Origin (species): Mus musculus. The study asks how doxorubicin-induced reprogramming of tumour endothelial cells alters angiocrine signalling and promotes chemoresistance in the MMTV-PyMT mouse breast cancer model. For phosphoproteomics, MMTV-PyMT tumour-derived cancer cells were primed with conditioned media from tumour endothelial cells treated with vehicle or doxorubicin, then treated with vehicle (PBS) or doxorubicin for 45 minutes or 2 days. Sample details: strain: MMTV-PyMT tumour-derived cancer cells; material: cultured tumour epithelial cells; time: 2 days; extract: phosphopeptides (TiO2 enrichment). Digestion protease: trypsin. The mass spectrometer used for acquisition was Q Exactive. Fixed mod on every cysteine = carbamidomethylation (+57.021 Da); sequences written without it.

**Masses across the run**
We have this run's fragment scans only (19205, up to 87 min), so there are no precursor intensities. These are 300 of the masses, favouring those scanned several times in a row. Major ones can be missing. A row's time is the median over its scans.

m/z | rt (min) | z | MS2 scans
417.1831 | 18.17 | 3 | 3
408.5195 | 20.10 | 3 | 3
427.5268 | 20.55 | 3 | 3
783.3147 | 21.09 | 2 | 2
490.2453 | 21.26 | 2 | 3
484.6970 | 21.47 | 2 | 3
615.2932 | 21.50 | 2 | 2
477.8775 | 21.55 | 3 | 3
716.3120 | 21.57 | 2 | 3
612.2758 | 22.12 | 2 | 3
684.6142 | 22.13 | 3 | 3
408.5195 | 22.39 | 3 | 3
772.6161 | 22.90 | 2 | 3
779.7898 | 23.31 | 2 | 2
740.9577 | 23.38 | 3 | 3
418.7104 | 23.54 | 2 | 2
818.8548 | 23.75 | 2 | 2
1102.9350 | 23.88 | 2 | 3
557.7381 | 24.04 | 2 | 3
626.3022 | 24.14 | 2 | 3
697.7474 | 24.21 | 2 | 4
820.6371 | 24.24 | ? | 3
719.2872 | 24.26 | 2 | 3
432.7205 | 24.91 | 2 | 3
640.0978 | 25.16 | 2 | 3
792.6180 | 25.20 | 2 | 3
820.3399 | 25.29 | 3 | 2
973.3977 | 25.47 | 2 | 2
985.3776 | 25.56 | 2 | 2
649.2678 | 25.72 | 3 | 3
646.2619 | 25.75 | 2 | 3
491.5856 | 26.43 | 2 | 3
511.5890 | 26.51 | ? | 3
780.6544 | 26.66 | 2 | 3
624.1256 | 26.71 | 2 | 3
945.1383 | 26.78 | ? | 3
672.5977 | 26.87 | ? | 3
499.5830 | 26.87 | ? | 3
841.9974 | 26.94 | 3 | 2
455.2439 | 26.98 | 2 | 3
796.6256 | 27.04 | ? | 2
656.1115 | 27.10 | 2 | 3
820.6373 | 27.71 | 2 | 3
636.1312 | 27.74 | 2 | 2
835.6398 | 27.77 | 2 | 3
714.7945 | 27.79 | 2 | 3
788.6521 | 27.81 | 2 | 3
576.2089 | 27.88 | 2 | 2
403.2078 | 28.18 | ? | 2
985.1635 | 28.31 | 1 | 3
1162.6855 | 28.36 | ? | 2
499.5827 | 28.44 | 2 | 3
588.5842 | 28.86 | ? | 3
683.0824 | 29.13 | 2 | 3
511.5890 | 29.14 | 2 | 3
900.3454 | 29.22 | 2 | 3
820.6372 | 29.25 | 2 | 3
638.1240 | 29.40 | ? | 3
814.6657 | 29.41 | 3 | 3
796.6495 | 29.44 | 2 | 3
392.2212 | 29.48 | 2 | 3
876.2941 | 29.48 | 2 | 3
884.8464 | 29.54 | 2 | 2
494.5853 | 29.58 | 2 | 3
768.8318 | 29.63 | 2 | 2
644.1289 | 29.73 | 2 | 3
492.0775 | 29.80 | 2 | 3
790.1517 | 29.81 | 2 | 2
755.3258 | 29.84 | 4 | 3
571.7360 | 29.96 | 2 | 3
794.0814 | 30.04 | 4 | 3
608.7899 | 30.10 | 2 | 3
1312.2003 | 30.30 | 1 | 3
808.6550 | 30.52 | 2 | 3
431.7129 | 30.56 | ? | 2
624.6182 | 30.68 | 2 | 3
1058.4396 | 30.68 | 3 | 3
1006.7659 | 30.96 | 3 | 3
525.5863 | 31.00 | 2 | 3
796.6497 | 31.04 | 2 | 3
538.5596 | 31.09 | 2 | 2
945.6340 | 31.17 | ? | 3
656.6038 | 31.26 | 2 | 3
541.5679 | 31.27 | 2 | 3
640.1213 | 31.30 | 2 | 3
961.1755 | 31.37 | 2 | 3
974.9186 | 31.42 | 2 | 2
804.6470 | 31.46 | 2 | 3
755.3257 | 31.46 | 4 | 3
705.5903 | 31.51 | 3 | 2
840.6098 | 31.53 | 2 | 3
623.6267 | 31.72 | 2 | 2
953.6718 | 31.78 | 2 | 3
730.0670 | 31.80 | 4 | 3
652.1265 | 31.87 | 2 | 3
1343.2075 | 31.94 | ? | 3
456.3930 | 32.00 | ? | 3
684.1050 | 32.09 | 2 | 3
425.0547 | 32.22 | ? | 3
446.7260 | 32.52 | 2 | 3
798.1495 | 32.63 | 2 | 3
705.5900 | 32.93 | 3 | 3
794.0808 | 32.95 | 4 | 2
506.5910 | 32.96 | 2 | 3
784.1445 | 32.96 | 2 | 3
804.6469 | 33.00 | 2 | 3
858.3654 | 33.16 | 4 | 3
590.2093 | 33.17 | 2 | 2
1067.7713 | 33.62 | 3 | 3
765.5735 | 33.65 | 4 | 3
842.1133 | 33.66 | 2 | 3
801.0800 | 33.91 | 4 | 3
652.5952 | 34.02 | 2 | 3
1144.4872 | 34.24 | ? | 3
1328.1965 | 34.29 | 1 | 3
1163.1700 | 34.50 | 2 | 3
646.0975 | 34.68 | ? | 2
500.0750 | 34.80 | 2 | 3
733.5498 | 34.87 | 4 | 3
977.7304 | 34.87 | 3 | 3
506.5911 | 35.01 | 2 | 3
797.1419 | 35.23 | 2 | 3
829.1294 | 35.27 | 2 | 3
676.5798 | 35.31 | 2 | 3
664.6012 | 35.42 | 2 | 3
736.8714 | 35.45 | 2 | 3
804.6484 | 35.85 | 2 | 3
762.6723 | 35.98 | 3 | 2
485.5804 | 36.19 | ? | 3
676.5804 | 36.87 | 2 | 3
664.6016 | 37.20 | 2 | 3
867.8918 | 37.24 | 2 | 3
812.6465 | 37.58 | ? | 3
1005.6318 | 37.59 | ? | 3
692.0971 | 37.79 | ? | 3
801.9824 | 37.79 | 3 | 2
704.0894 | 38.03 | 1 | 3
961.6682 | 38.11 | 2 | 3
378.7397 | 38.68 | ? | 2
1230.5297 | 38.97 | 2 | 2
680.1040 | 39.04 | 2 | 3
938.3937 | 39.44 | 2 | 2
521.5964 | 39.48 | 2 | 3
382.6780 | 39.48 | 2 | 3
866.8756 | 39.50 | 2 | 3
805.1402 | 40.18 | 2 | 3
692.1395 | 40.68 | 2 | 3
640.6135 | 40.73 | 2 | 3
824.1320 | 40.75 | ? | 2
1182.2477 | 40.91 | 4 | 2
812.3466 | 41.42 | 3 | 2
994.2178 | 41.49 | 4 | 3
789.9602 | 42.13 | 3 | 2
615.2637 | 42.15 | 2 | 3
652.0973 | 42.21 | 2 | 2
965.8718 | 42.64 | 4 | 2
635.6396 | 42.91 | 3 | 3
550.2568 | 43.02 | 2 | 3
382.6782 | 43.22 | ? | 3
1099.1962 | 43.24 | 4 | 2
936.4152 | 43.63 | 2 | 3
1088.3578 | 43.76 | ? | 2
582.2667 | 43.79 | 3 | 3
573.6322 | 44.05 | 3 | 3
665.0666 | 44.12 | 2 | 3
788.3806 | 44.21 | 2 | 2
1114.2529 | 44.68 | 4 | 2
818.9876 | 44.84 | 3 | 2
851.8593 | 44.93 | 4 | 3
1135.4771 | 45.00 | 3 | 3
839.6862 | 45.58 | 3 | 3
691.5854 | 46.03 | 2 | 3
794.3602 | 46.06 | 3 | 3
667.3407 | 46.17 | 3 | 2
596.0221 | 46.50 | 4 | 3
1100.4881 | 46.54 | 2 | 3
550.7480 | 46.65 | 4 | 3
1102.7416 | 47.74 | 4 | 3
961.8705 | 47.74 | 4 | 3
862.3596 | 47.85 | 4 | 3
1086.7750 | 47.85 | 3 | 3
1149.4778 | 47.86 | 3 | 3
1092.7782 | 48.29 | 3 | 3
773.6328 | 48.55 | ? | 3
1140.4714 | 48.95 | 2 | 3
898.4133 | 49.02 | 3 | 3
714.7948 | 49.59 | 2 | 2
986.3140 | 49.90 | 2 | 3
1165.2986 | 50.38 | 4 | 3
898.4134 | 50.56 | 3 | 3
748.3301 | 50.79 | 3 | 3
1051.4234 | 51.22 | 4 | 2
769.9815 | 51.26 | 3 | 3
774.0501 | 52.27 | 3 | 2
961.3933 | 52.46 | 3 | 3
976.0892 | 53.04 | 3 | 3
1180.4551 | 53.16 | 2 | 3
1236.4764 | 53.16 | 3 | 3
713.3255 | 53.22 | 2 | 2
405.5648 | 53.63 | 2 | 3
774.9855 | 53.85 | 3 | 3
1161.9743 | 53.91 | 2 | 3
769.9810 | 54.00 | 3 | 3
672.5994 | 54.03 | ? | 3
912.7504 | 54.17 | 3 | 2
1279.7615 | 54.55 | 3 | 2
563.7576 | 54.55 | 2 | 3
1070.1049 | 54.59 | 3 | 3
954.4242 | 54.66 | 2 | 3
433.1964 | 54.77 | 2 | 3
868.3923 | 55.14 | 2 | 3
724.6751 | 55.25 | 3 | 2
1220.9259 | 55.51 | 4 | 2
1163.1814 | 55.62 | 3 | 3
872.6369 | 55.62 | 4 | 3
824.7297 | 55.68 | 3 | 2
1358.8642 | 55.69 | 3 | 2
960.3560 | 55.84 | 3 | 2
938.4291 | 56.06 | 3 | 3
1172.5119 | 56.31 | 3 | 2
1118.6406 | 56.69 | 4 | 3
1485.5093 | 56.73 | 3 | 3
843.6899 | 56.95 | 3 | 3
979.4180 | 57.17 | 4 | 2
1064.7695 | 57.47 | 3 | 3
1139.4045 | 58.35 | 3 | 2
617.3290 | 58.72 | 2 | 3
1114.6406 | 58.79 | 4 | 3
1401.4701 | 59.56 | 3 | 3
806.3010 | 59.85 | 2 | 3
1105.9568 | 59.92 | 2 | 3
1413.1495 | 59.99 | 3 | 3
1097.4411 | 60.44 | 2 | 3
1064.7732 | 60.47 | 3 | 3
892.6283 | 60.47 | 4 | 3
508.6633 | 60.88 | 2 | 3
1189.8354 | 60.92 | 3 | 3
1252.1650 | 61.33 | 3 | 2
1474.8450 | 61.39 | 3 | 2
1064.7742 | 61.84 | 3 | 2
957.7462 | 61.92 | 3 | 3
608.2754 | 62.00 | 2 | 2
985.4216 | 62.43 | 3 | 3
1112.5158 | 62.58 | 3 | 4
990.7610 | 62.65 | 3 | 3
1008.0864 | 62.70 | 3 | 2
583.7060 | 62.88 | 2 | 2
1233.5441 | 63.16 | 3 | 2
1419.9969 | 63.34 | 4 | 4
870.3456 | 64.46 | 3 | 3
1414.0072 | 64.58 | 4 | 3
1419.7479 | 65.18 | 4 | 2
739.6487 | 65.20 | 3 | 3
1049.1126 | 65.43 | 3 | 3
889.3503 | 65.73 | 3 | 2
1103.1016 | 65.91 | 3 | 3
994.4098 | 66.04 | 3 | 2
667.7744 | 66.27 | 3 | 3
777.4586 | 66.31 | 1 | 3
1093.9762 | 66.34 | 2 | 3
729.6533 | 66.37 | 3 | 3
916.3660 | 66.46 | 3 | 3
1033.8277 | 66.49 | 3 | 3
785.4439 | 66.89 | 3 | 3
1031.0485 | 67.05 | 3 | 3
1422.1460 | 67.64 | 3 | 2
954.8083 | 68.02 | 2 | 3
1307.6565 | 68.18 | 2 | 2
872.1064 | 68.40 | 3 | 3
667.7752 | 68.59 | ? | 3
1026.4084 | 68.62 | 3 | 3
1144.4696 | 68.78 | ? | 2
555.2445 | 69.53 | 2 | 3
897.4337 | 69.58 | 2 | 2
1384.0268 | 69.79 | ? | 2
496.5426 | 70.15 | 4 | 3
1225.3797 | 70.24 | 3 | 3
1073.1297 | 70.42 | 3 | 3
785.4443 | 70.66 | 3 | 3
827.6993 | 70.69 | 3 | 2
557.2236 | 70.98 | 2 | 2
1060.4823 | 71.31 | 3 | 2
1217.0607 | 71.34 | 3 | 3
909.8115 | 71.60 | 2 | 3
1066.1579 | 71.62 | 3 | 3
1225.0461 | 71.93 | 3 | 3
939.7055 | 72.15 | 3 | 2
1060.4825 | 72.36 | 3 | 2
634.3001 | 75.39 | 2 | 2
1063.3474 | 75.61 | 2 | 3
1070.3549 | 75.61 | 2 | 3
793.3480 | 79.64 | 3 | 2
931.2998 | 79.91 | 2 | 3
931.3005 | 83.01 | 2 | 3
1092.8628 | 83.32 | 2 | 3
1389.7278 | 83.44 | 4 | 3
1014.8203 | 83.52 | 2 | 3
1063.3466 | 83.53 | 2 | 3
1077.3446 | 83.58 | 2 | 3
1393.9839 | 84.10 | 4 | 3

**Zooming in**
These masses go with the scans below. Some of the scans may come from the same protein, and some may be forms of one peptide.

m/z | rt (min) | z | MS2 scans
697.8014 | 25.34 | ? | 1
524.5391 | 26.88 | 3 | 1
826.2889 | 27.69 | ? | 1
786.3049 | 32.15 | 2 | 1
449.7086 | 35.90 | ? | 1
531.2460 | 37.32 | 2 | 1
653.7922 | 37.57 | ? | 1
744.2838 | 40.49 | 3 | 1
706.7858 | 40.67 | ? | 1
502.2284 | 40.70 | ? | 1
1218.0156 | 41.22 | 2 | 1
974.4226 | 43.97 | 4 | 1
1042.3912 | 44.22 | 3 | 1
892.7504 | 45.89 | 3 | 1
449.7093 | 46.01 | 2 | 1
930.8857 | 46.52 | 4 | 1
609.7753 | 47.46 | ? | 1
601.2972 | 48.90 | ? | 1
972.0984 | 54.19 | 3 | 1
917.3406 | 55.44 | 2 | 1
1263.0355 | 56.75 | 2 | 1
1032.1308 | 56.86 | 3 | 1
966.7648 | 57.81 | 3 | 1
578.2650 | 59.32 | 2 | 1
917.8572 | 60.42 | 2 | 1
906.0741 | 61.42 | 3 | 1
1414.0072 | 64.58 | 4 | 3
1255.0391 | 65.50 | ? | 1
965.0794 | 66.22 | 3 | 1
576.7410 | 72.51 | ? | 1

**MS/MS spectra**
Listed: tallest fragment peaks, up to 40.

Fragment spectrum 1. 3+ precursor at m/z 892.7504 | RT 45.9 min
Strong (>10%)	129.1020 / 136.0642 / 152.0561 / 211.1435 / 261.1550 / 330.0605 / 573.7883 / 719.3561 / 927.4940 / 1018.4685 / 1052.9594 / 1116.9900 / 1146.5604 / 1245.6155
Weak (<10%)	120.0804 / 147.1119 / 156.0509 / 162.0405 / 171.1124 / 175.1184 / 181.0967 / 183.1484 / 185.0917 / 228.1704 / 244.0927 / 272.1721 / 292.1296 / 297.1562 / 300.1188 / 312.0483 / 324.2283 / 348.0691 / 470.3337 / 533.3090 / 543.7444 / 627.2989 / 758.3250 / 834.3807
ID: TS[+79.9663]SDHTNPTSPLLVKPSDLSEENK
Match confidence: outside chance
Lower-ranked matches: TSS[+79.9663]DHTNPTSPLLVKPSDLSEENK (outside chance); TSSDHT[+79.9663]NPTSPLLVKPSDLSEENK (outside chance); T[+79.9663]SSDHTNPTSPLLVKPSDLSEENK (outside chance)
The fragments leave the site open.
Annotation (top candidate):
129.1020	y1-H2O
147.1119	y1
261.1550	y2
300.1188	int(PSD)
324.2283	int(PLL)
573.7883	y10++
719.3561	y6
834.3807	y7
927.4940	y17++
1018.4685	y9
1146.5604	y10
1245.6155	y11

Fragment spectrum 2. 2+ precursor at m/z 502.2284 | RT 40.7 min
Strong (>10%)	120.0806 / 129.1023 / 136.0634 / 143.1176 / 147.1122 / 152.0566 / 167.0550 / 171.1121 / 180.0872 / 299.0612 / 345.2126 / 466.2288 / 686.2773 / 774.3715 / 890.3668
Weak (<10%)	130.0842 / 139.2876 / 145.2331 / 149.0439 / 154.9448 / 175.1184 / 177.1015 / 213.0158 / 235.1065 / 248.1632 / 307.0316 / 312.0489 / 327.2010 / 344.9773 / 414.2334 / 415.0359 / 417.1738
ID: LGFSSS[+79.9663]PTK
Match confidence: favoured
Lower-ranked matches: LGFS[+79.9663]SSPTK (outside chance)
The fragments leave the site open.
Annotation (top candidate):
120.0806	imm. F
129.1023	y1-H2O
130.0842	y1-NH3
143.1176	a2
147.1122	y1
171.1121	b2
248.1632	y2
327.2010	y3-H2O
345.2126	y3
414.2334	y4-H3PO4
417.1738	y7++
686.2773	y6
890.3668	y8

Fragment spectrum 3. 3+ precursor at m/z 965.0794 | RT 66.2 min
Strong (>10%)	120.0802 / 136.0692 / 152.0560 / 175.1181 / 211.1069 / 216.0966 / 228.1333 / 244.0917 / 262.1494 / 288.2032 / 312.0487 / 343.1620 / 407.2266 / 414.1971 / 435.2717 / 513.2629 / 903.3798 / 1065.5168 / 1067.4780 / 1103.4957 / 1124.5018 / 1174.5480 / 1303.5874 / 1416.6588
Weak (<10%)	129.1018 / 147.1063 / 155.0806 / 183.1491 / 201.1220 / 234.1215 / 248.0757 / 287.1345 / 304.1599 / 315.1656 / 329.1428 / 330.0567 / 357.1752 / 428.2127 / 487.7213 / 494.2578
ID: none found

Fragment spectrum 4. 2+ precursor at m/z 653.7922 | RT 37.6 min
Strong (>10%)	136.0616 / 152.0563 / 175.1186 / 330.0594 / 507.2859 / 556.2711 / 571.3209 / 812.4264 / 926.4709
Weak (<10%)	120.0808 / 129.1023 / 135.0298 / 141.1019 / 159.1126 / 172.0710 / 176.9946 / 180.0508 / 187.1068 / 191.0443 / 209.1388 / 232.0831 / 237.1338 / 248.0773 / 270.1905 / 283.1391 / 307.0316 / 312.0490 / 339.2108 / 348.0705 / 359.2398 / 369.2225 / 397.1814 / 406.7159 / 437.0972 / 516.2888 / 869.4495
ID: S[+79.9663]VNGGPGSPDLAR
Match confidence: secure
Annotation:
175.1186	y1
283.1391	b3-H3PO4
359.2398	y3
397.1814	b5-H3PO4
406.7159	y8++
571.3209	y5
812.4264	y8
869.4495	y9
926.4709	y10

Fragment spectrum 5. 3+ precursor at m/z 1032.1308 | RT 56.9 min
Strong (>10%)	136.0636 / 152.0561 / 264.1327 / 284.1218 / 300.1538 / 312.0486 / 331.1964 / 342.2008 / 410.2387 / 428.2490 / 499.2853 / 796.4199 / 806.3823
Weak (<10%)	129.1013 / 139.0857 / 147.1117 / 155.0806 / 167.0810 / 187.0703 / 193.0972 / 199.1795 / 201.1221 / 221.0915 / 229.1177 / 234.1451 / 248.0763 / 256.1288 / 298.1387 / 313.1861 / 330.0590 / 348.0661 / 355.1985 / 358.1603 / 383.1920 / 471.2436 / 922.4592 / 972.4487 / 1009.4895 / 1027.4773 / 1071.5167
ID: LIDLEDSADVGEQPGEVGYSGS[+79.9663]PAEAPPSK
Match confidence: probable
Lower-ranked matches: LIDLEDSADVGEQPGEVGYS[+79.9663]GSPAEAPPSK (outside chance)
The fragments leave the site open.
Annotation (top candidate):
129.1013	y1-H2O
147.1117	y1
155.0806	int(PG)
187.0703	int(AD)
193.0972	int(GY-CO)
199.1795	a2
201.1221	int(ID-CO)
221.0915	int(GY)
229.1177	int(ID)
234.1451	y2
284.1218	int(PGE)
298.1387	int(PAE)
313.1861	y3-H2O
331.1964	y3
342.2008	b3
358.1603	int(DLE)
383.1920	int(PGEV)
410.2387	y4-H2O
428.2490	y4
471.2436	int(IDLE)
499.2853	y5
796.4199	y8
806.3823	y17-H3PO4++
922.4592	y10-H3PO4
972.4487	b9
1009.4895	y11-H3PO4
1071.5167	b10

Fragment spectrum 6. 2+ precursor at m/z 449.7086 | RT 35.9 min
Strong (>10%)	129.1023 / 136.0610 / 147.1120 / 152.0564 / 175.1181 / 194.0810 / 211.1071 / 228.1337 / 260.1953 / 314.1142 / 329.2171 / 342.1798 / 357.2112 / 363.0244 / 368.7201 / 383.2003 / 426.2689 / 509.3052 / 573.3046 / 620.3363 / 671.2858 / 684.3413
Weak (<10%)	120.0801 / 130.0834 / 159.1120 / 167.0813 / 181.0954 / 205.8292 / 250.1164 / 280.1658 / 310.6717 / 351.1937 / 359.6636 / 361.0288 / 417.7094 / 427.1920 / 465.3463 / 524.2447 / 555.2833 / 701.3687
ID: VQM[+15.9949]PS[+79.9663]LK
Match confidence: secure
Annotation:
129.1023	y1-H2O
130.0834	y1-NH3
147.1120	y1
211.1071	b2-NH3
228.1337	b2
260.1953	y2
329.2171	y3-H3PO4
417.7094	prec-CH4SO++
426.2689	y4-H3PO4
427.1920	y3
524.2447	y4
573.3046	y5-H3PO4
671.2858	y5

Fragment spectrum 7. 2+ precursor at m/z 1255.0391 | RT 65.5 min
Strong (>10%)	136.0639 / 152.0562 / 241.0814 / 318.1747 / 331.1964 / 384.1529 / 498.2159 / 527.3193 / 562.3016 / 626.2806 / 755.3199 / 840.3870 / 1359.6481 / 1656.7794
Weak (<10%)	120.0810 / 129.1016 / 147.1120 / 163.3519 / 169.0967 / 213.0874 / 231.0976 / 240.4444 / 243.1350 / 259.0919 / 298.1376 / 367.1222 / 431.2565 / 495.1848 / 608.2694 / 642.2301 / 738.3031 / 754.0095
ID: IES[+79.9663]DAQEPAEPEDDLDIMLGNK
Match confidence: probable
Annotation:
129.1016	y1-H2O
147.1120	y1
169.0967	int(PA)
243.1350	b2
298.1376	int(EPA)
318.1747	y3
431.2565	y4
498.2159	b5-H3PO4
562.3016	y5
626.2806	b6-H3PO4
755.3199	b7-H3PO4
1359.6481	y12
1656.7794	y15

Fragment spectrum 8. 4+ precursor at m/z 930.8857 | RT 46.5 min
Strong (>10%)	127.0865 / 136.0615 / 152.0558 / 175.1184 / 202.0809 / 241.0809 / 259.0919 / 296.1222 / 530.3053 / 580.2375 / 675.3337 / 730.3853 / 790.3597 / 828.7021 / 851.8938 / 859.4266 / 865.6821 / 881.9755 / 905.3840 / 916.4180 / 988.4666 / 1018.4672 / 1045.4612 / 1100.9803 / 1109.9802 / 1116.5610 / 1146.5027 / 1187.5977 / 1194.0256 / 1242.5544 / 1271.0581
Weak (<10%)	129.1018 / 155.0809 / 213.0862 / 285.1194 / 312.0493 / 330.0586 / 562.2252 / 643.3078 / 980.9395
ID: NST[+79.9663]PSEPDSGQGPPAEEEEGEEEAAKEEAEAQGVR
Match confidence: uncertain
Lower-ranked matches: NSTPS[+79.9663]EPDSGQGPPAEEEEGEEEAAKEEAEAQGVR (outside chance); NSTPSEPDS[+79.9663]GQGPPAEEEEGEEEAAKEEAEAQGVR (outside chance)
The fragments leave the site open.
Annotation (top candidate):
127.0865	int(GP-CO)
155.0809	int(GP)
175.1184	y1
202.0809	b2
213.0862	int(PD)
241.0809	int(EE-H2O)
259.0919	int(EE)
285.1194	b3-H3PO4
530.3053	y5
730.3853	y7
828.7021	y23+++
851.8938	y16++
859.4266	y8
916.4180	y17++
980.9395	y18++
988.4666	y9
1045.4612	y19++
1100.9803	y20-H2O++
1109.9802	y20++
1116.5610	y10
1187.5977	y11
1194.0256	y22++
1242.5544	y23++
1271.0581	y24++

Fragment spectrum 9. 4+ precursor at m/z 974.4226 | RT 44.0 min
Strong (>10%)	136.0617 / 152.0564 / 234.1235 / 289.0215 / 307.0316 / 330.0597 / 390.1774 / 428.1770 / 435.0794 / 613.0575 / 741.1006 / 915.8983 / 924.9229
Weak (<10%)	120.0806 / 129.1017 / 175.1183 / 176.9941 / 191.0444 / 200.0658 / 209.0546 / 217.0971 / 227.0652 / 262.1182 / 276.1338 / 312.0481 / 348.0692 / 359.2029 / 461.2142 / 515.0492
ID: NFQAATESISNSENIHNGSLEQTEEPETSSHS[+79.9663]PSR
Match confidence: outside chance
Lower-ranked matches: NFQAATESISNSENIHNGSLEQTEEPETSS[+79.9663]HSPSR (outside chance); NFQAATESISNSENIHNGSLEQTEEPETS[+79.9663]SHSPSR (outside chance)
The fragments leave the site open.
Annotation (top candidate):
120.0806	imm. F
175.1183	y1
234.1235	a2
262.1182	b2
359.2029	y3
390.1774	b3
461.2142	b4

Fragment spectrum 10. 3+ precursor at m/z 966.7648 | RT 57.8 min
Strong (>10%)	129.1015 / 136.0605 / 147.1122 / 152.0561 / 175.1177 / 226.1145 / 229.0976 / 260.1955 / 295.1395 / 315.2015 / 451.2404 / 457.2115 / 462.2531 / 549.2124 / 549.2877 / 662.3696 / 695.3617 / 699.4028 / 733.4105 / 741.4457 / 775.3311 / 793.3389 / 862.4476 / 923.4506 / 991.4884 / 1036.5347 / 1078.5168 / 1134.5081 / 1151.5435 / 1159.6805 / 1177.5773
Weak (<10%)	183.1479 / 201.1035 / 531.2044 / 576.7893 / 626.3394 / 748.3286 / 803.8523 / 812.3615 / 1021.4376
ID: S[+79.9663]PQRPFPMIDENNDVSEEALSSDIK
Match confidence: secure
Annotation:
129.1015	y1-H2O
147.1122	y1
201.1035	int(PM-CO)
229.0976	int(PM)
260.1955	y2
295.1395	b3-H3PO4
451.2404	b4-H3PO4
457.2115	int(PMID)
462.2531	y4
531.2044	b4-H2O
549.2124	b4
549.2877	y5
626.3394	int(PQRPF)
662.3696	y6
695.3617	b6-H3PO4
733.4105	y7
775.3311	b6-H2O
793.3389	b6
803.8523	b13++
812.3615	b14-H3PO4++
862.4476	y8
923.4506	b8-H3PO4
991.4884	y9
1021.4376	b8
1036.5347	b9-H3PO4
1078.5168	y10
1134.5081	b9
1177.5773	y11

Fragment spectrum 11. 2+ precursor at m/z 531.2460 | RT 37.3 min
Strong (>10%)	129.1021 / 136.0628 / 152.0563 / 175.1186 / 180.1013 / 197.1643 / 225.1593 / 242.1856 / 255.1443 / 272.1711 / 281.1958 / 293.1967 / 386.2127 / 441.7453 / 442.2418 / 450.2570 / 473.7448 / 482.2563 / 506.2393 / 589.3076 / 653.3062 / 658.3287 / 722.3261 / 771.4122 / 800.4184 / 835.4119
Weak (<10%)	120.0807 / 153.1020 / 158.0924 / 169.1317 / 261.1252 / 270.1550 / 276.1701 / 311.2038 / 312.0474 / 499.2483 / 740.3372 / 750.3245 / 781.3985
ID: KLS[+79.9663]FSM[+15.9949]PR
Match confidence: secure
Annotation:
120.0807	imm. F
158.0924	y1-NH3
175.1186	y1
225.1593	b2-NH3
242.1856	b2
255.1443	y2-NH3
272.1711	y2
311.2038	b3-H3PO4
442.2418	y4-CH4SO
482.2563	prec-H3PO4++
499.2483	prec-CH4SO++
506.2393	y4
589.3076	y5-CH4SO
653.3062	y5
722.3261	y6-H3PO4
835.4119	y7-H3PO4

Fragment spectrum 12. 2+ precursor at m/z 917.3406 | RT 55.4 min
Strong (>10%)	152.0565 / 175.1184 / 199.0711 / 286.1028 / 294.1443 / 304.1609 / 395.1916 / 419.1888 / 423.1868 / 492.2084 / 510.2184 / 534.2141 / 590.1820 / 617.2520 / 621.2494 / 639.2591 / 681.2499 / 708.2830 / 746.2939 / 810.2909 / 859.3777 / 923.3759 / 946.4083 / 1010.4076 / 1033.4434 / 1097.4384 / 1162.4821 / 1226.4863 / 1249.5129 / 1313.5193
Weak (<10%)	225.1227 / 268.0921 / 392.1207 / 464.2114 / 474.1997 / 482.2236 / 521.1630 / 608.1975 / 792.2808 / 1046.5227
ID: [-17.0265]-QLS[+79.9663]ESESSLEM[+15.9949]DDER
Match confidence: secure
Annotation:
175.1184	y1
225.1227	b2
294.1443	b3-H3PO4
304.1609	y2
392.1207	b3
419.1888	y3
423.1868	b4-H3PO4
510.2184	b5-H3PO4
521.1630	b4
534.2141	y4
590.1820	b5-H2O
608.1975	b5
617.2520	y5-CH4SO
639.2591	b6-H3PO4
681.2499	y5
746.2939	y6-CH4SO
792.2808	y6-H2O
810.2909	y6
859.3777	y7-CH4SO
923.3759	y7
946.4083	y8-CH4SO
1010.4076	y8
1033.4434	y9-CH4SO
1097.4384	y9
1162.4821	y10-CH4SO
1226.4863	y10
1249.5129	y11-CH4SO
1313.5193	y11

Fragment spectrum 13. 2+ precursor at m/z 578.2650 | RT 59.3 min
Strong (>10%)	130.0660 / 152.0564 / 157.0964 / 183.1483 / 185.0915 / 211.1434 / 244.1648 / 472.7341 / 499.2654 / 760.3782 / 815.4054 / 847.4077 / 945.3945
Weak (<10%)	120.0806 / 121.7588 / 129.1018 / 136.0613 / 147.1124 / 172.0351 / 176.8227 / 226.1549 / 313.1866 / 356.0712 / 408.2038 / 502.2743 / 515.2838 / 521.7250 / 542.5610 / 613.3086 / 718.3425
ID: LPSFNWS[+79.9663]PK
Match confidence: secure
Annotation:
120.0806	imm. F
129.1018	y1-H2O
147.1124	y1
157.0964	int(PS-CO)
183.1483	a2
185.0915	int(PS)
211.1434	b2
226.1549	y2-H2O
244.1648	y2
313.1866	y3-H3PO4
472.7341	y8-H3PO4++
499.2654	y4-H3PO4
521.7250	y8++
613.3086	y5-H3PO4
760.3782	y6-H3PO4
847.4077	y7-H3PO4

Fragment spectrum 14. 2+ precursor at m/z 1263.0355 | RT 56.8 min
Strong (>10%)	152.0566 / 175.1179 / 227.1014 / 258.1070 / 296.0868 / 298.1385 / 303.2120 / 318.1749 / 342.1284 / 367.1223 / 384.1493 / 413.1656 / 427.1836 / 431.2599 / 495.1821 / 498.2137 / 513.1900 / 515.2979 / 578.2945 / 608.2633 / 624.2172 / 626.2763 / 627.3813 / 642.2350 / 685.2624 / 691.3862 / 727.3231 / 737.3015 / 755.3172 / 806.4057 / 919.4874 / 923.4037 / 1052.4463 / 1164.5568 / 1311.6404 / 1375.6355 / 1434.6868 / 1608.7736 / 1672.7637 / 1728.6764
Compared with scan 7, the neutral mass is about 15.99 Da heavier. The peaks in common include scan 7's y3 and y4. Shifted by that mass: that scan's y5 to 578.2945, y12 to 1375.6355, y15 to 1672.7637.
ID: IES[+79.9663]DAQEPAEPEDDLDIM[+15.9949]LGNK
Match confidence: secure
Annotation:
227.1014	int(EP)
258.1070	int(QE)
298.1385	int(EPA)
318.1749	y3
342.1284	int(PED)
427.1836	b4-H3PO4
431.2599	y4
498.2137	b5-H3PO4
578.2945	y5
626.2763	b6-H3PO4
627.3813	y6-CH4SO
685.2624	int(PEDDLD)
755.3172	b7-H3PO4
806.4057	y7
919.4874	y8
923.4037	b9-H3PO4
1052.4463	b10-H3PO4
1311.6404	y12-CH4SO
1375.6355	y12
1608.7736	y15-CH4SO
1672.7637	y15

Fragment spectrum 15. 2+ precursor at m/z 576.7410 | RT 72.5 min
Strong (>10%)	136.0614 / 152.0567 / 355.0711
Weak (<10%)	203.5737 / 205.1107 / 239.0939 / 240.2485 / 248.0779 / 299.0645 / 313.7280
ID: [-17.0265]-QY[+79.9663]YVNQFK
Match confidence: uncertain
Lower-ranked matches: [-17.0265]-QYY[+79.9663]VNQFK (outside chance)
The fragments leave the site open.
Annotation (top candidate):
355.0711	b2

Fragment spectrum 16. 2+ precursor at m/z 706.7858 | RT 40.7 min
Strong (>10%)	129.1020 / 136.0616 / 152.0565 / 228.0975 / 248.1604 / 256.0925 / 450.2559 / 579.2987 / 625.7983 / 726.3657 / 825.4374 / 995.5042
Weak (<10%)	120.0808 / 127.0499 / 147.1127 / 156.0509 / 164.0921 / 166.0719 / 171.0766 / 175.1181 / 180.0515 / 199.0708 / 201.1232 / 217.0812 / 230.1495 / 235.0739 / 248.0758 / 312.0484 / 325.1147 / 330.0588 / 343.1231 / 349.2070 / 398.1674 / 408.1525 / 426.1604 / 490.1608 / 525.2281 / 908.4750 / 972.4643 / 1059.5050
ID: GS[+79.9663]ESM[+15.9949]VFETTTK
Match confidence: secure
Annotation:
120.0808	imm. F
127.0499	b2-H3PO4
129.1020	y1-H2O
147.1127	y1
199.0708	int(ES-H2O)
217.0812	int(ES)
230.1495	y2-H2O
235.0739	int(SM[+15.9949])
248.1604	y2
256.0925	b3-H3PO4
343.1231	b4-H3PO4
349.2070	y3
450.2559	y4
490.1608	b5-H3PO4
579.2987	y5
726.3657	y6
825.4374	y7
908.4750	y8-CH4SO
972.4643	y8
995.5042	y9-CH4SO
1059.5050	y9

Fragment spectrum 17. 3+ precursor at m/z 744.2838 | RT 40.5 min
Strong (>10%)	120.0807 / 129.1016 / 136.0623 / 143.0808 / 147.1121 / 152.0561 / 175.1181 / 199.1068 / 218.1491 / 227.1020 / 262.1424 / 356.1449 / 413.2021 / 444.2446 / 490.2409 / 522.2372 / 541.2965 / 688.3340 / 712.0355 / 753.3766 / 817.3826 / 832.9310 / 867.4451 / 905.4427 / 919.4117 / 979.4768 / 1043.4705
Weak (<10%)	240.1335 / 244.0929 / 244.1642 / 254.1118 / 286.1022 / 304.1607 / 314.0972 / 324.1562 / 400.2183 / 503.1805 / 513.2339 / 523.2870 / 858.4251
ID: AAFNEDEDS[+79.9663]EPEEM[+15.9949]PPEAK
Match confidence: probable
Annotation:
120.0807	imm. F
129.1016	y1-H2O
143.0808	b2
147.1121	y1
199.1068	int(EP-CO)
218.1491	y2
227.1020	int(EP)
244.0929	int(NE)
262.1424	y5-H2O++
324.1562	int(PPE)
356.1449	int(EPE)
444.2446	y4
490.2409	y9-CH4SO++
503.1805	int(PEEM[+15.9949])
513.2339	y9-H2O++
522.2372	y9++
523.2870	y5-H2O
541.2965	y5
688.3340	y6
753.3766	y7-CH4SO
817.3826	y7
979.4768	y9-CH4SO
1043.4705	y9

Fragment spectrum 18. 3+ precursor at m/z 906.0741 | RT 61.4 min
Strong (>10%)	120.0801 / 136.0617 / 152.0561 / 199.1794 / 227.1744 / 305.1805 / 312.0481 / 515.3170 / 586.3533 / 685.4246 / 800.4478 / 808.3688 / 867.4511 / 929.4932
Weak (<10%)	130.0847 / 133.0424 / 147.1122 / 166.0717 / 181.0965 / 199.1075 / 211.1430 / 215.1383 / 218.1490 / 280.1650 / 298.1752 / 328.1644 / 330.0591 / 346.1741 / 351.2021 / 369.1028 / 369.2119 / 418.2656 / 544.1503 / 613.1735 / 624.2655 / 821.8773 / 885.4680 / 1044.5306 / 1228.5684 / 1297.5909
ID: LILTDNGSAPTFCS[+79.9663]DDEDVAPLSAK
Match confidence: probable
Lower-ranked matches: LILTDNGSAPT[+79.9663]FCSDDEDVAPLSAK (outside chance)
The fragments leave the site open.
Annotation (top candidate):
120.0801	imm. F
130.0847	y1-NH3
133.0424	imm. C(cam)
147.1122	y1
181.0965	int(PT-H2O)
199.1075	int(PT)
199.1794	a2
211.1430	int(PL)
215.1383	int(LT)
218.1490	y2
227.1744	b2
280.1650	int(PLS-H2O)
298.1752	int(PLS)
305.1805	y3
328.1644	int(PTF-H2O)
346.1741	int(PTF)
369.2119	int(APLS)
418.2656	y4
515.3170	y5
586.3533	y6
685.4246	y7
800.4478	y8
867.4511	b9-H2O
885.4680	b9
929.4932	y9
1228.5684	y12-H3PO4

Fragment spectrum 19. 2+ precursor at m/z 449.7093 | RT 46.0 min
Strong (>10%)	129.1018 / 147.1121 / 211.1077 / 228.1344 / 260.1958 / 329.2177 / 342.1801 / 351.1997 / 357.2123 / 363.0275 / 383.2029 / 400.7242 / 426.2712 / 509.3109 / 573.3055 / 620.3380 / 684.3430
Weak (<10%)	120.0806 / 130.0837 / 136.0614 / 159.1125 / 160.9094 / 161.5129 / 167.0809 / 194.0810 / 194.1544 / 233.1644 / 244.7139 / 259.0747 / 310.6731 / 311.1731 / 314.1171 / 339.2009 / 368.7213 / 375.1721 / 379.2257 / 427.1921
The same precursor as scan 6, but 10 min later. Recurring here: that scan's b2, y1, y2 and y3.
ID: VQM[+15.9949]PS[+79.9663]LK
Match confidence: secure
Annotation:
129.1018	y1-H2O
130.0837	y1-NH3
147.1121	y1
211.1077	b2-NH3
228.1344	b2
260.1958	y2
329.2177	y3-H3PO4
375.1721	b3
400.7242	prec-H3PO4++
426.2712	y4-H3PO4
427.1921	y3
573.3055	y5-H3PO4

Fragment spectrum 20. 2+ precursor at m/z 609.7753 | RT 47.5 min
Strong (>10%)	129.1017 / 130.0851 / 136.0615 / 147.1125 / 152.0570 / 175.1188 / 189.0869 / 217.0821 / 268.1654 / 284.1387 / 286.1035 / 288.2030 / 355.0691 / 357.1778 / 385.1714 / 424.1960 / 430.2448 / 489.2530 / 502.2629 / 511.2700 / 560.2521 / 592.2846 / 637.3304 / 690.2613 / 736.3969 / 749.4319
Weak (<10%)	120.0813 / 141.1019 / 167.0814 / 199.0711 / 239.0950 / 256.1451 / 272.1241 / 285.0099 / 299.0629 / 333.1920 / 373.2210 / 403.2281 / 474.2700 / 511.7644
ID: SES[+79.9663]VVYADIR
Match confidence: probable
Lower-ranked matches: S[+79.9663]ESVVYADIR (outside chance)
The fragments leave the site open.
Annotation (top candidate):
175.1188	y1
189.0869	a2
199.0711	b2-H2O
217.0821	b2
286.1035	b3-H3PO4
288.2030	y2
385.1714	b4-H3PO4
403.2281	y3
474.2700	y4
637.3304	y5
736.3969	y6

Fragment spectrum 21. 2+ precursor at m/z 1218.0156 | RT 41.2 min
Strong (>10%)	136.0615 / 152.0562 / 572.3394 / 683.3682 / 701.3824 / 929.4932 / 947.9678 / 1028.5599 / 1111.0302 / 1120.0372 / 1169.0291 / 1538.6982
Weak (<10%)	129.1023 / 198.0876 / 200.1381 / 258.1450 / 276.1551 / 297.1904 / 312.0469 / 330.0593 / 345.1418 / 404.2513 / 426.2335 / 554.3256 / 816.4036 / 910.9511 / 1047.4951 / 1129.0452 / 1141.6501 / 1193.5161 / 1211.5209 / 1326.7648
ID: GSAEGS[+79.9663]S[+79.9663]DEEGKLVIDEPAKEK
Match confidence: favoured
Lower-ranked matches: GS[+79.9663]AEGSS[+79.9663]DEEGKLVIDEPAKEK (outside chance)
The fragments leave the site open.
Annotation (top candidate):
129.1023	y1-H2O
198.0876	b3-H2O
258.1450	y2-H2O
276.1551	y2
297.1904	int(PAK)
345.1418	b4
404.2513	y3
426.2335	int(EPAK)
554.3256	y5-H2O
572.3394	y5
683.3682	y6-H2O
701.3824	y6
816.4036	y7
929.4932	y8
1028.5599	y9
1141.6501	y10
1169.0291	prec-H3PO4++
1326.7648	y12

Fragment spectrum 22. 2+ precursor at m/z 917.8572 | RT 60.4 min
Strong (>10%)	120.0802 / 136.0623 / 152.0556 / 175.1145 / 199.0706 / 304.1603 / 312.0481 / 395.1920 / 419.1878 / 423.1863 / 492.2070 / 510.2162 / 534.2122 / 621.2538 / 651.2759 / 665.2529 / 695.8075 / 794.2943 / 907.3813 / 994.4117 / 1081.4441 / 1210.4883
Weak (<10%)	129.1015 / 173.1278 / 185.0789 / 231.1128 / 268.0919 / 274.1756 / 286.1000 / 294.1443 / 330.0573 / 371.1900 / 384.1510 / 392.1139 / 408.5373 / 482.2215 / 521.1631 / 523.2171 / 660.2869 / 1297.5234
Relative to scan 12, this peptide measures about 1.03 Da heavier. Shared peaks include scan 12's y2, y3 and y4.
ID: QLS[+79.9663]ESESSLEMDDER
Match confidence: secure
Annotation:
304.1603	y2
419.1878	y3
521.1631	b4-NH3
534.2122	y4
665.2529	y5
794.2943	y6
907.3813	y7
994.4117	y8
1081.4441	y9
1210.4883	y10
1297.5234	y11

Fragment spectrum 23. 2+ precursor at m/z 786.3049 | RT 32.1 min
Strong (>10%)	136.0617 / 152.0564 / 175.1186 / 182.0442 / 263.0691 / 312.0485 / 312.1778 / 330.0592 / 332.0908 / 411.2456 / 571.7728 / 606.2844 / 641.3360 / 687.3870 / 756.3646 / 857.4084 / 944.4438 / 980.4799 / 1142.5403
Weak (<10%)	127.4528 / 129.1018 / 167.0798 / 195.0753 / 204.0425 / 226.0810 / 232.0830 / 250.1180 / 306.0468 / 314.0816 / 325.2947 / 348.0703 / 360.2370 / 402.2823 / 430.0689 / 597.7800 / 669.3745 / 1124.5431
ID: DM[+15.9949]S[+79.9663]PTSTDTEVHR
Match confidence: secure
Annotation:
175.1186	y1
263.0691	b2
312.1778	y2
332.0908	b3-H3PO4
411.2456	y3
430.0689	b3
571.7728	y10++
606.2844	y11-H3PO4++
641.3360	y5
756.3646	y6
857.4084	y7
944.4438	y8
1142.5403	y10

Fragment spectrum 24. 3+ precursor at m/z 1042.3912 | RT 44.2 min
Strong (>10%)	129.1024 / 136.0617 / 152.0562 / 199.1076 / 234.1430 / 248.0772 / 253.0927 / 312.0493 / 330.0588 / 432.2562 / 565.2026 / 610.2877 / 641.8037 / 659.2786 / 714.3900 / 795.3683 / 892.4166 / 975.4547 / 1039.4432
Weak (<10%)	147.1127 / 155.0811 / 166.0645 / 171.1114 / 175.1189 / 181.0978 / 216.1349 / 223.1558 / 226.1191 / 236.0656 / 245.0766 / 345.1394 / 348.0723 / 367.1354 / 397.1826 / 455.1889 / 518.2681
ID: DHNS[+79.9663]EDEDEDKYADDIDM[+15.9949]PGQNFDSK
Match confidence: favoured
Lower-ranked matches: DHNSEDEDEDKY[+79.9663]ADDIDM[+15.9949]PGQNFDSK (outside chance)
The fragments leave the site open.
Annotation (top candidate):
129.1024	y1-H2O
147.1127	y1
216.1349	y2-H2O
234.1430	y2
253.0927	b2
367.1354	b3
397.1826	int(PGQN)
565.2026	b5-H3PO4
610.2877	y5
659.2786	int(PGQNFD)
795.3683	y7
892.4166	y8
975.4547	y9-CH4SO
1039.4432	y9

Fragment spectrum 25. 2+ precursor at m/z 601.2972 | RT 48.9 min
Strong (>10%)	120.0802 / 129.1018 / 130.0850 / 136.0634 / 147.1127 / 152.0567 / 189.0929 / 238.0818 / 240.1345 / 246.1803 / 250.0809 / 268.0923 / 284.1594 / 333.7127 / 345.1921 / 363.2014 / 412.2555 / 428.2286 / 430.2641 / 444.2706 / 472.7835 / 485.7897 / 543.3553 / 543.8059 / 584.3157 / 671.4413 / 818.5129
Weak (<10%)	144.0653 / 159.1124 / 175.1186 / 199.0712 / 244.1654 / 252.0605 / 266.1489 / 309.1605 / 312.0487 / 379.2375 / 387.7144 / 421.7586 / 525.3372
ID: DTS[+79.9663]FKLPSVK
Match confidence: probable
Lower-ranked matches: DT[+79.9663]SFKLPSVK (outside chance)
The fragments leave the site open.
Annotation (top candidate):
120.0802	imm. F
129.1018	y1-H2O
130.0850	y1-NH3
147.1127	y1
199.0712	b2-H2O
246.1803	y2
266.1489	int(PSV-H2O)
284.1594	int(PSV)
412.2555	y4-H2O
430.2641	y4
444.2706	y8-H3PO4++
525.3372	y5-H2O
543.3553	y5
671.4413	y6
818.5129	y7

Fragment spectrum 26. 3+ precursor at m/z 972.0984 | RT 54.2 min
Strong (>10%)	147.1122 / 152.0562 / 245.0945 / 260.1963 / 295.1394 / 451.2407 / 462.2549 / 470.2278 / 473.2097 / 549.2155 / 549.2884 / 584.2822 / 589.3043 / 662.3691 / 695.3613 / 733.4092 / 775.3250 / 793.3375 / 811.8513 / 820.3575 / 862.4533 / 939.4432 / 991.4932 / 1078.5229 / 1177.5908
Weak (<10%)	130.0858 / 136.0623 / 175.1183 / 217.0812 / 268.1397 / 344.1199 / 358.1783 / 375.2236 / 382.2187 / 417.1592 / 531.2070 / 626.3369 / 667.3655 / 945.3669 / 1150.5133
Against scan 10, the neutral mass is about 16.00 Da heavier. The peaks in common include that scan's y4, y5, y6, y7, y8, y9, y10 and y11. Moved by the same mass: that scan's b9 to 1150.5133.
ID: S[+79.9663]PQRPFPM[+15.9949]IDENNDVSEEALSSDIK
Match confidence: secure
Annotation:
130.0858	y1-NH3
147.1122	y1
217.0812	int(SE)
245.0945	int(PM[+15.9949])
260.1963	y2
295.1394	b3-H3PO4
344.1199	int(NND)
358.1783	int(PM[+15.9949]I)
375.2236	y3
382.2187	int(PQR)
417.1592	int(SEEA)
451.2407	b4-H3PO4
462.2549	y4
470.2278	b8-H3PO4++
473.2097	int(PM[+15.9949]ID)
531.2070	b4-H2O
549.2155	b4
549.2884	y5
584.2822	b10-H3PO4++
589.3043	y11++
626.3369	int(PQRPF)
662.3691	y6
695.3613	b6-H3PO4
733.4092	y7
775.3250	b6-H2O
793.3375	b6
820.3575	b14-H3PO4++
862.4533	y8
939.4432	y17++
991.4932	y9
1078.5229	y10
1150.5133	b9
1177.5908	y11

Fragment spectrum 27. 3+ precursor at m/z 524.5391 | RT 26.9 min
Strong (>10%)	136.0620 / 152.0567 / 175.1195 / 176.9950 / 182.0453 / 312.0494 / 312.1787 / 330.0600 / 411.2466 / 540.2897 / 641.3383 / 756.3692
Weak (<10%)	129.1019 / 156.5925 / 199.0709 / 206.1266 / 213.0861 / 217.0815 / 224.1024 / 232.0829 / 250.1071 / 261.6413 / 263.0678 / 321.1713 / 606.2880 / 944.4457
Same neutral mass as scan 23, at another charge, but 5 min earlier. The peaks in common include scan 23's b2, y1, y2, y3, y5, y6 and y8.
ID: DM[+15.9949]S[+79.9663]PTSTDTEVHR
Match confidence: probable
Annotation:
156.5925	y2++
175.1195	y1
199.0709	b2-CH4SO
206.1266	y3++
261.6413	y4-H2O++
263.0678	b2
312.1787	y2
321.1713	y5++
411.2466	y3
540.2897	y4
606.2880	y11-H3PO4++
641.3383	y5
756.3692	y6
944.4457	y8

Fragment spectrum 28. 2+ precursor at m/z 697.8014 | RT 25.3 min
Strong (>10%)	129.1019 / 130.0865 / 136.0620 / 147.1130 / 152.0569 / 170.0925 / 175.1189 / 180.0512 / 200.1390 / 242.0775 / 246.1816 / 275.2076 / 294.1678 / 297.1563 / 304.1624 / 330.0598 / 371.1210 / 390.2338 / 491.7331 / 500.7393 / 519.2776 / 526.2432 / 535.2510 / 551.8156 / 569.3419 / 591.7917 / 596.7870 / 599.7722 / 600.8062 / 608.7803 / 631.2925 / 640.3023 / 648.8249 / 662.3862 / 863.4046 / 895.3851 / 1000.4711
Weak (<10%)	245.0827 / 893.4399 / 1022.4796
ID: NLS[+79.9663]HTQDEGSVK
Match confidence: secure
Annotation:
129.1019	y1-H2O
130.0865	y1-NH3
147.1130	y1
200.1390	a2
246.1816	y2
297.1563	b3-H3PO4
390.2338	y4
491.7331	y9-H2O++
500.7393	y9++
519.2776	y5
535.2510	y10-H3PO4++
591.7917	y11-H3PO4++
863.4046	y8
1000.4711	y9

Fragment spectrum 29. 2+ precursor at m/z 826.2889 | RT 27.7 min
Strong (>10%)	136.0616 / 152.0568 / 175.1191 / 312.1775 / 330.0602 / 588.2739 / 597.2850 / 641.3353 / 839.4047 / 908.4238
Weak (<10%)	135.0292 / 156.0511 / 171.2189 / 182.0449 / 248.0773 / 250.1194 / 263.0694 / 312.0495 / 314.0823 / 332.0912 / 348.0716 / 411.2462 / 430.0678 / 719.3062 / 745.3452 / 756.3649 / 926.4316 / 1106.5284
Relative to scan 27, this peptide measures about 79.97 Da heavier. Shared peaks include scan 27's b2, y1, y2, y3, y5 and y6.
ID: DM[+15.9949]S[+79.9663]PTST[+79.9663]DTEVHR
Match confidence: favoured
Lower-ranked matches: DM[+15.9949]S[+79.9663]PTS[+79.9663]TDTEVHR (outside chance)
The fragments leave the site open.
Annotation (top candidate):
175.1191	y1
263.0694	b2
312.1775	y2
332.0912	b3-H3PO4
411.2462	y3
430.0678	b3
641.3353	y5
756.3649	y6
839.4047	y7-H3PO4
926.4316	y8-H3PO4

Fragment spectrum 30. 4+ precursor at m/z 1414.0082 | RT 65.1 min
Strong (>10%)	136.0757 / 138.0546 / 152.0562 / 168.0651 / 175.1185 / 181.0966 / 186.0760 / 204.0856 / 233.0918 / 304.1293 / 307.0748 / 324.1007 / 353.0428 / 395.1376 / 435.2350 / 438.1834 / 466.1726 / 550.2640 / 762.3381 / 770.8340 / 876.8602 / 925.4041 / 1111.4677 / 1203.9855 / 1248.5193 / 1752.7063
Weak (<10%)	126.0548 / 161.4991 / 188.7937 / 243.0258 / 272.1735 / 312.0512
ID: no confident match

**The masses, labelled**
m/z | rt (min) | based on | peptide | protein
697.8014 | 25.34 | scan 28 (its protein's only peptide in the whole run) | NLS[+79.9663]HTQDEGSVK | Uaca (rests on one peptide)
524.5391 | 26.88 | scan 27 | DM[+15.9949]S[+79.9663]PTSTDTEVHR | Ahnak2
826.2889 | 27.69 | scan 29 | DM[+15.9949]S[+79.9663]PTST[+79.9663]DTEVHR (site uncertain) | Ahnak2
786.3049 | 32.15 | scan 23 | DM[+15.9949]S[+79.9663]PTSTDTEVHR | Ahnak2
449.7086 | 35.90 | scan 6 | VQM[+15.9949]PS[+79.9663]LK | Ahnak2
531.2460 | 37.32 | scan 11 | KLS[+79.9663]FSM[+15.9949]PR | Ahnak2
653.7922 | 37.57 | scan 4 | S[+79.9663]VNGGPGSPDLAR | Pcdh7
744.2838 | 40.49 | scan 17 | AAFNEDEDS[+79.9663]EPEEM[+15.9949]PPEAK | Pcnp
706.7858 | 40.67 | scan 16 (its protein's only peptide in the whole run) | GS[+79.9663]ESM[+15.9949]VFETTTK | Nup133 (rests on one peptide)
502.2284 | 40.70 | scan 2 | LGFSSS[+79.9663]PTK (site uncertain) | Ahnak2
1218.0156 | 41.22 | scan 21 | GSAEGS[+79.9663]S[+79.9663]DEEGKLVIDEPAKEK (site uncertain) | Hdgf
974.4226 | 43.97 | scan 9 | NFQAATESISNSENIHNGSLEQTEEPETSSHS[+79.9663]PSR (only a guess) | Fam193a, if the peptide is right
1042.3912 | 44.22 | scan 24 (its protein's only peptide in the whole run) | DHNS[+79.9663]EDEDEDKYADDIDM[+15.9949]PGQNFDSK (site uncertain) | Slu7 (rests on one peptide)
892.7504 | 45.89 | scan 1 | TS[+79.9663]SDHTNPTSPLLVKPSDLSEENK (site uncertain) | Reps1
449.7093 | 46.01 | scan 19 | VQM[+15.9949]PS[+79.9663]LK | Ahnak2
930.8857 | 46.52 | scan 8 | NST[+79.9663]PSEPDSGQGPPAEEEEGEEEAAKEEAEAQGVR (site uncertain) | Hdgf
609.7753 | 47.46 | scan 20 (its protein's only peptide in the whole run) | SES[+79.9663]VVYADIR (site uncertain) | Mpzl1 (rests on one peptide)
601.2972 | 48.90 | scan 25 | DTS[+79.9663]FKLPSVK (site uncertain) | Ahnak2
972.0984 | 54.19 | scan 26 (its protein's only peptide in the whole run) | S[+79.9663]PQRPFPM[+15.9949]IDENNDVSEEALSSDIK | Swi5 (or a close relative) (rests on one peptide)
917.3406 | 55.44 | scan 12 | [-17.0265]-QLS[+79.9663]ESESSLEM[+15.9949]DDER | Ccdc6
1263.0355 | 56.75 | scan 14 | IES[+79.9663]DAQEPAEPEDDLDIM[+15.9949]LGNK | Eif2s2
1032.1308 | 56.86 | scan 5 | LIDLEDSADVGEQPGEVGYSGS[+79.9663]PAEAPPSK (site uncertain) | Reps1
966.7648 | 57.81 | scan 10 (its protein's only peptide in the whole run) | S[+79.9663]PQRPFPMIDENNDVSEEALSSDIK | Swi5 (or a close relative) (rests on one peptide)
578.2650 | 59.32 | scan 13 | LPSFNWS[+79.9663]PK | Ahnak2
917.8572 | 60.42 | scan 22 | QLS[+79.9663]ESESSLEMDDER | Ccdc6
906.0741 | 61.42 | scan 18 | LILTDNGSAPTFCS[+79.9663]DDEDVAPLSAK (site uncertain) | Fam193a
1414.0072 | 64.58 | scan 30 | unlabelled | -
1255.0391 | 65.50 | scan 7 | IES[+79.9663]DAQEPAEPEDDLDIMLGNK | Eif2s2
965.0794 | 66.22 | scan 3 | unlabelled | -
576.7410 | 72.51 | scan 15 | [-17.0265]-QY[+79.9663]YVNQFK (uncertain) | Reps1, if the peptide is right

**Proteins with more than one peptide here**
- Scans 1 and 5: 2 peptides of RalBP1-associated Eps domain-containing protein 1 (Reps1, O54916). These scans cover residues 371-400 and 473-496 of its 795 residues. Scan 15 may belong here too.
- Scans 2, 6, 11, 13, 19, 23, 25, 27 and 29: 6 peptides of AHNAK nucleoprotein 2 (Ahnak2, A0A7N9VR94). These scans cover residues 284-296, 593-599, 2690-2708, 2764-2771 and 3412-3420 of its 3501 residues.
- Scans 8 and 21: 2 peptides of Hepatoma-derived growth factor (Hdgf, P51859). These scans cover residues 127-148 and 198-232 of its 237 residues.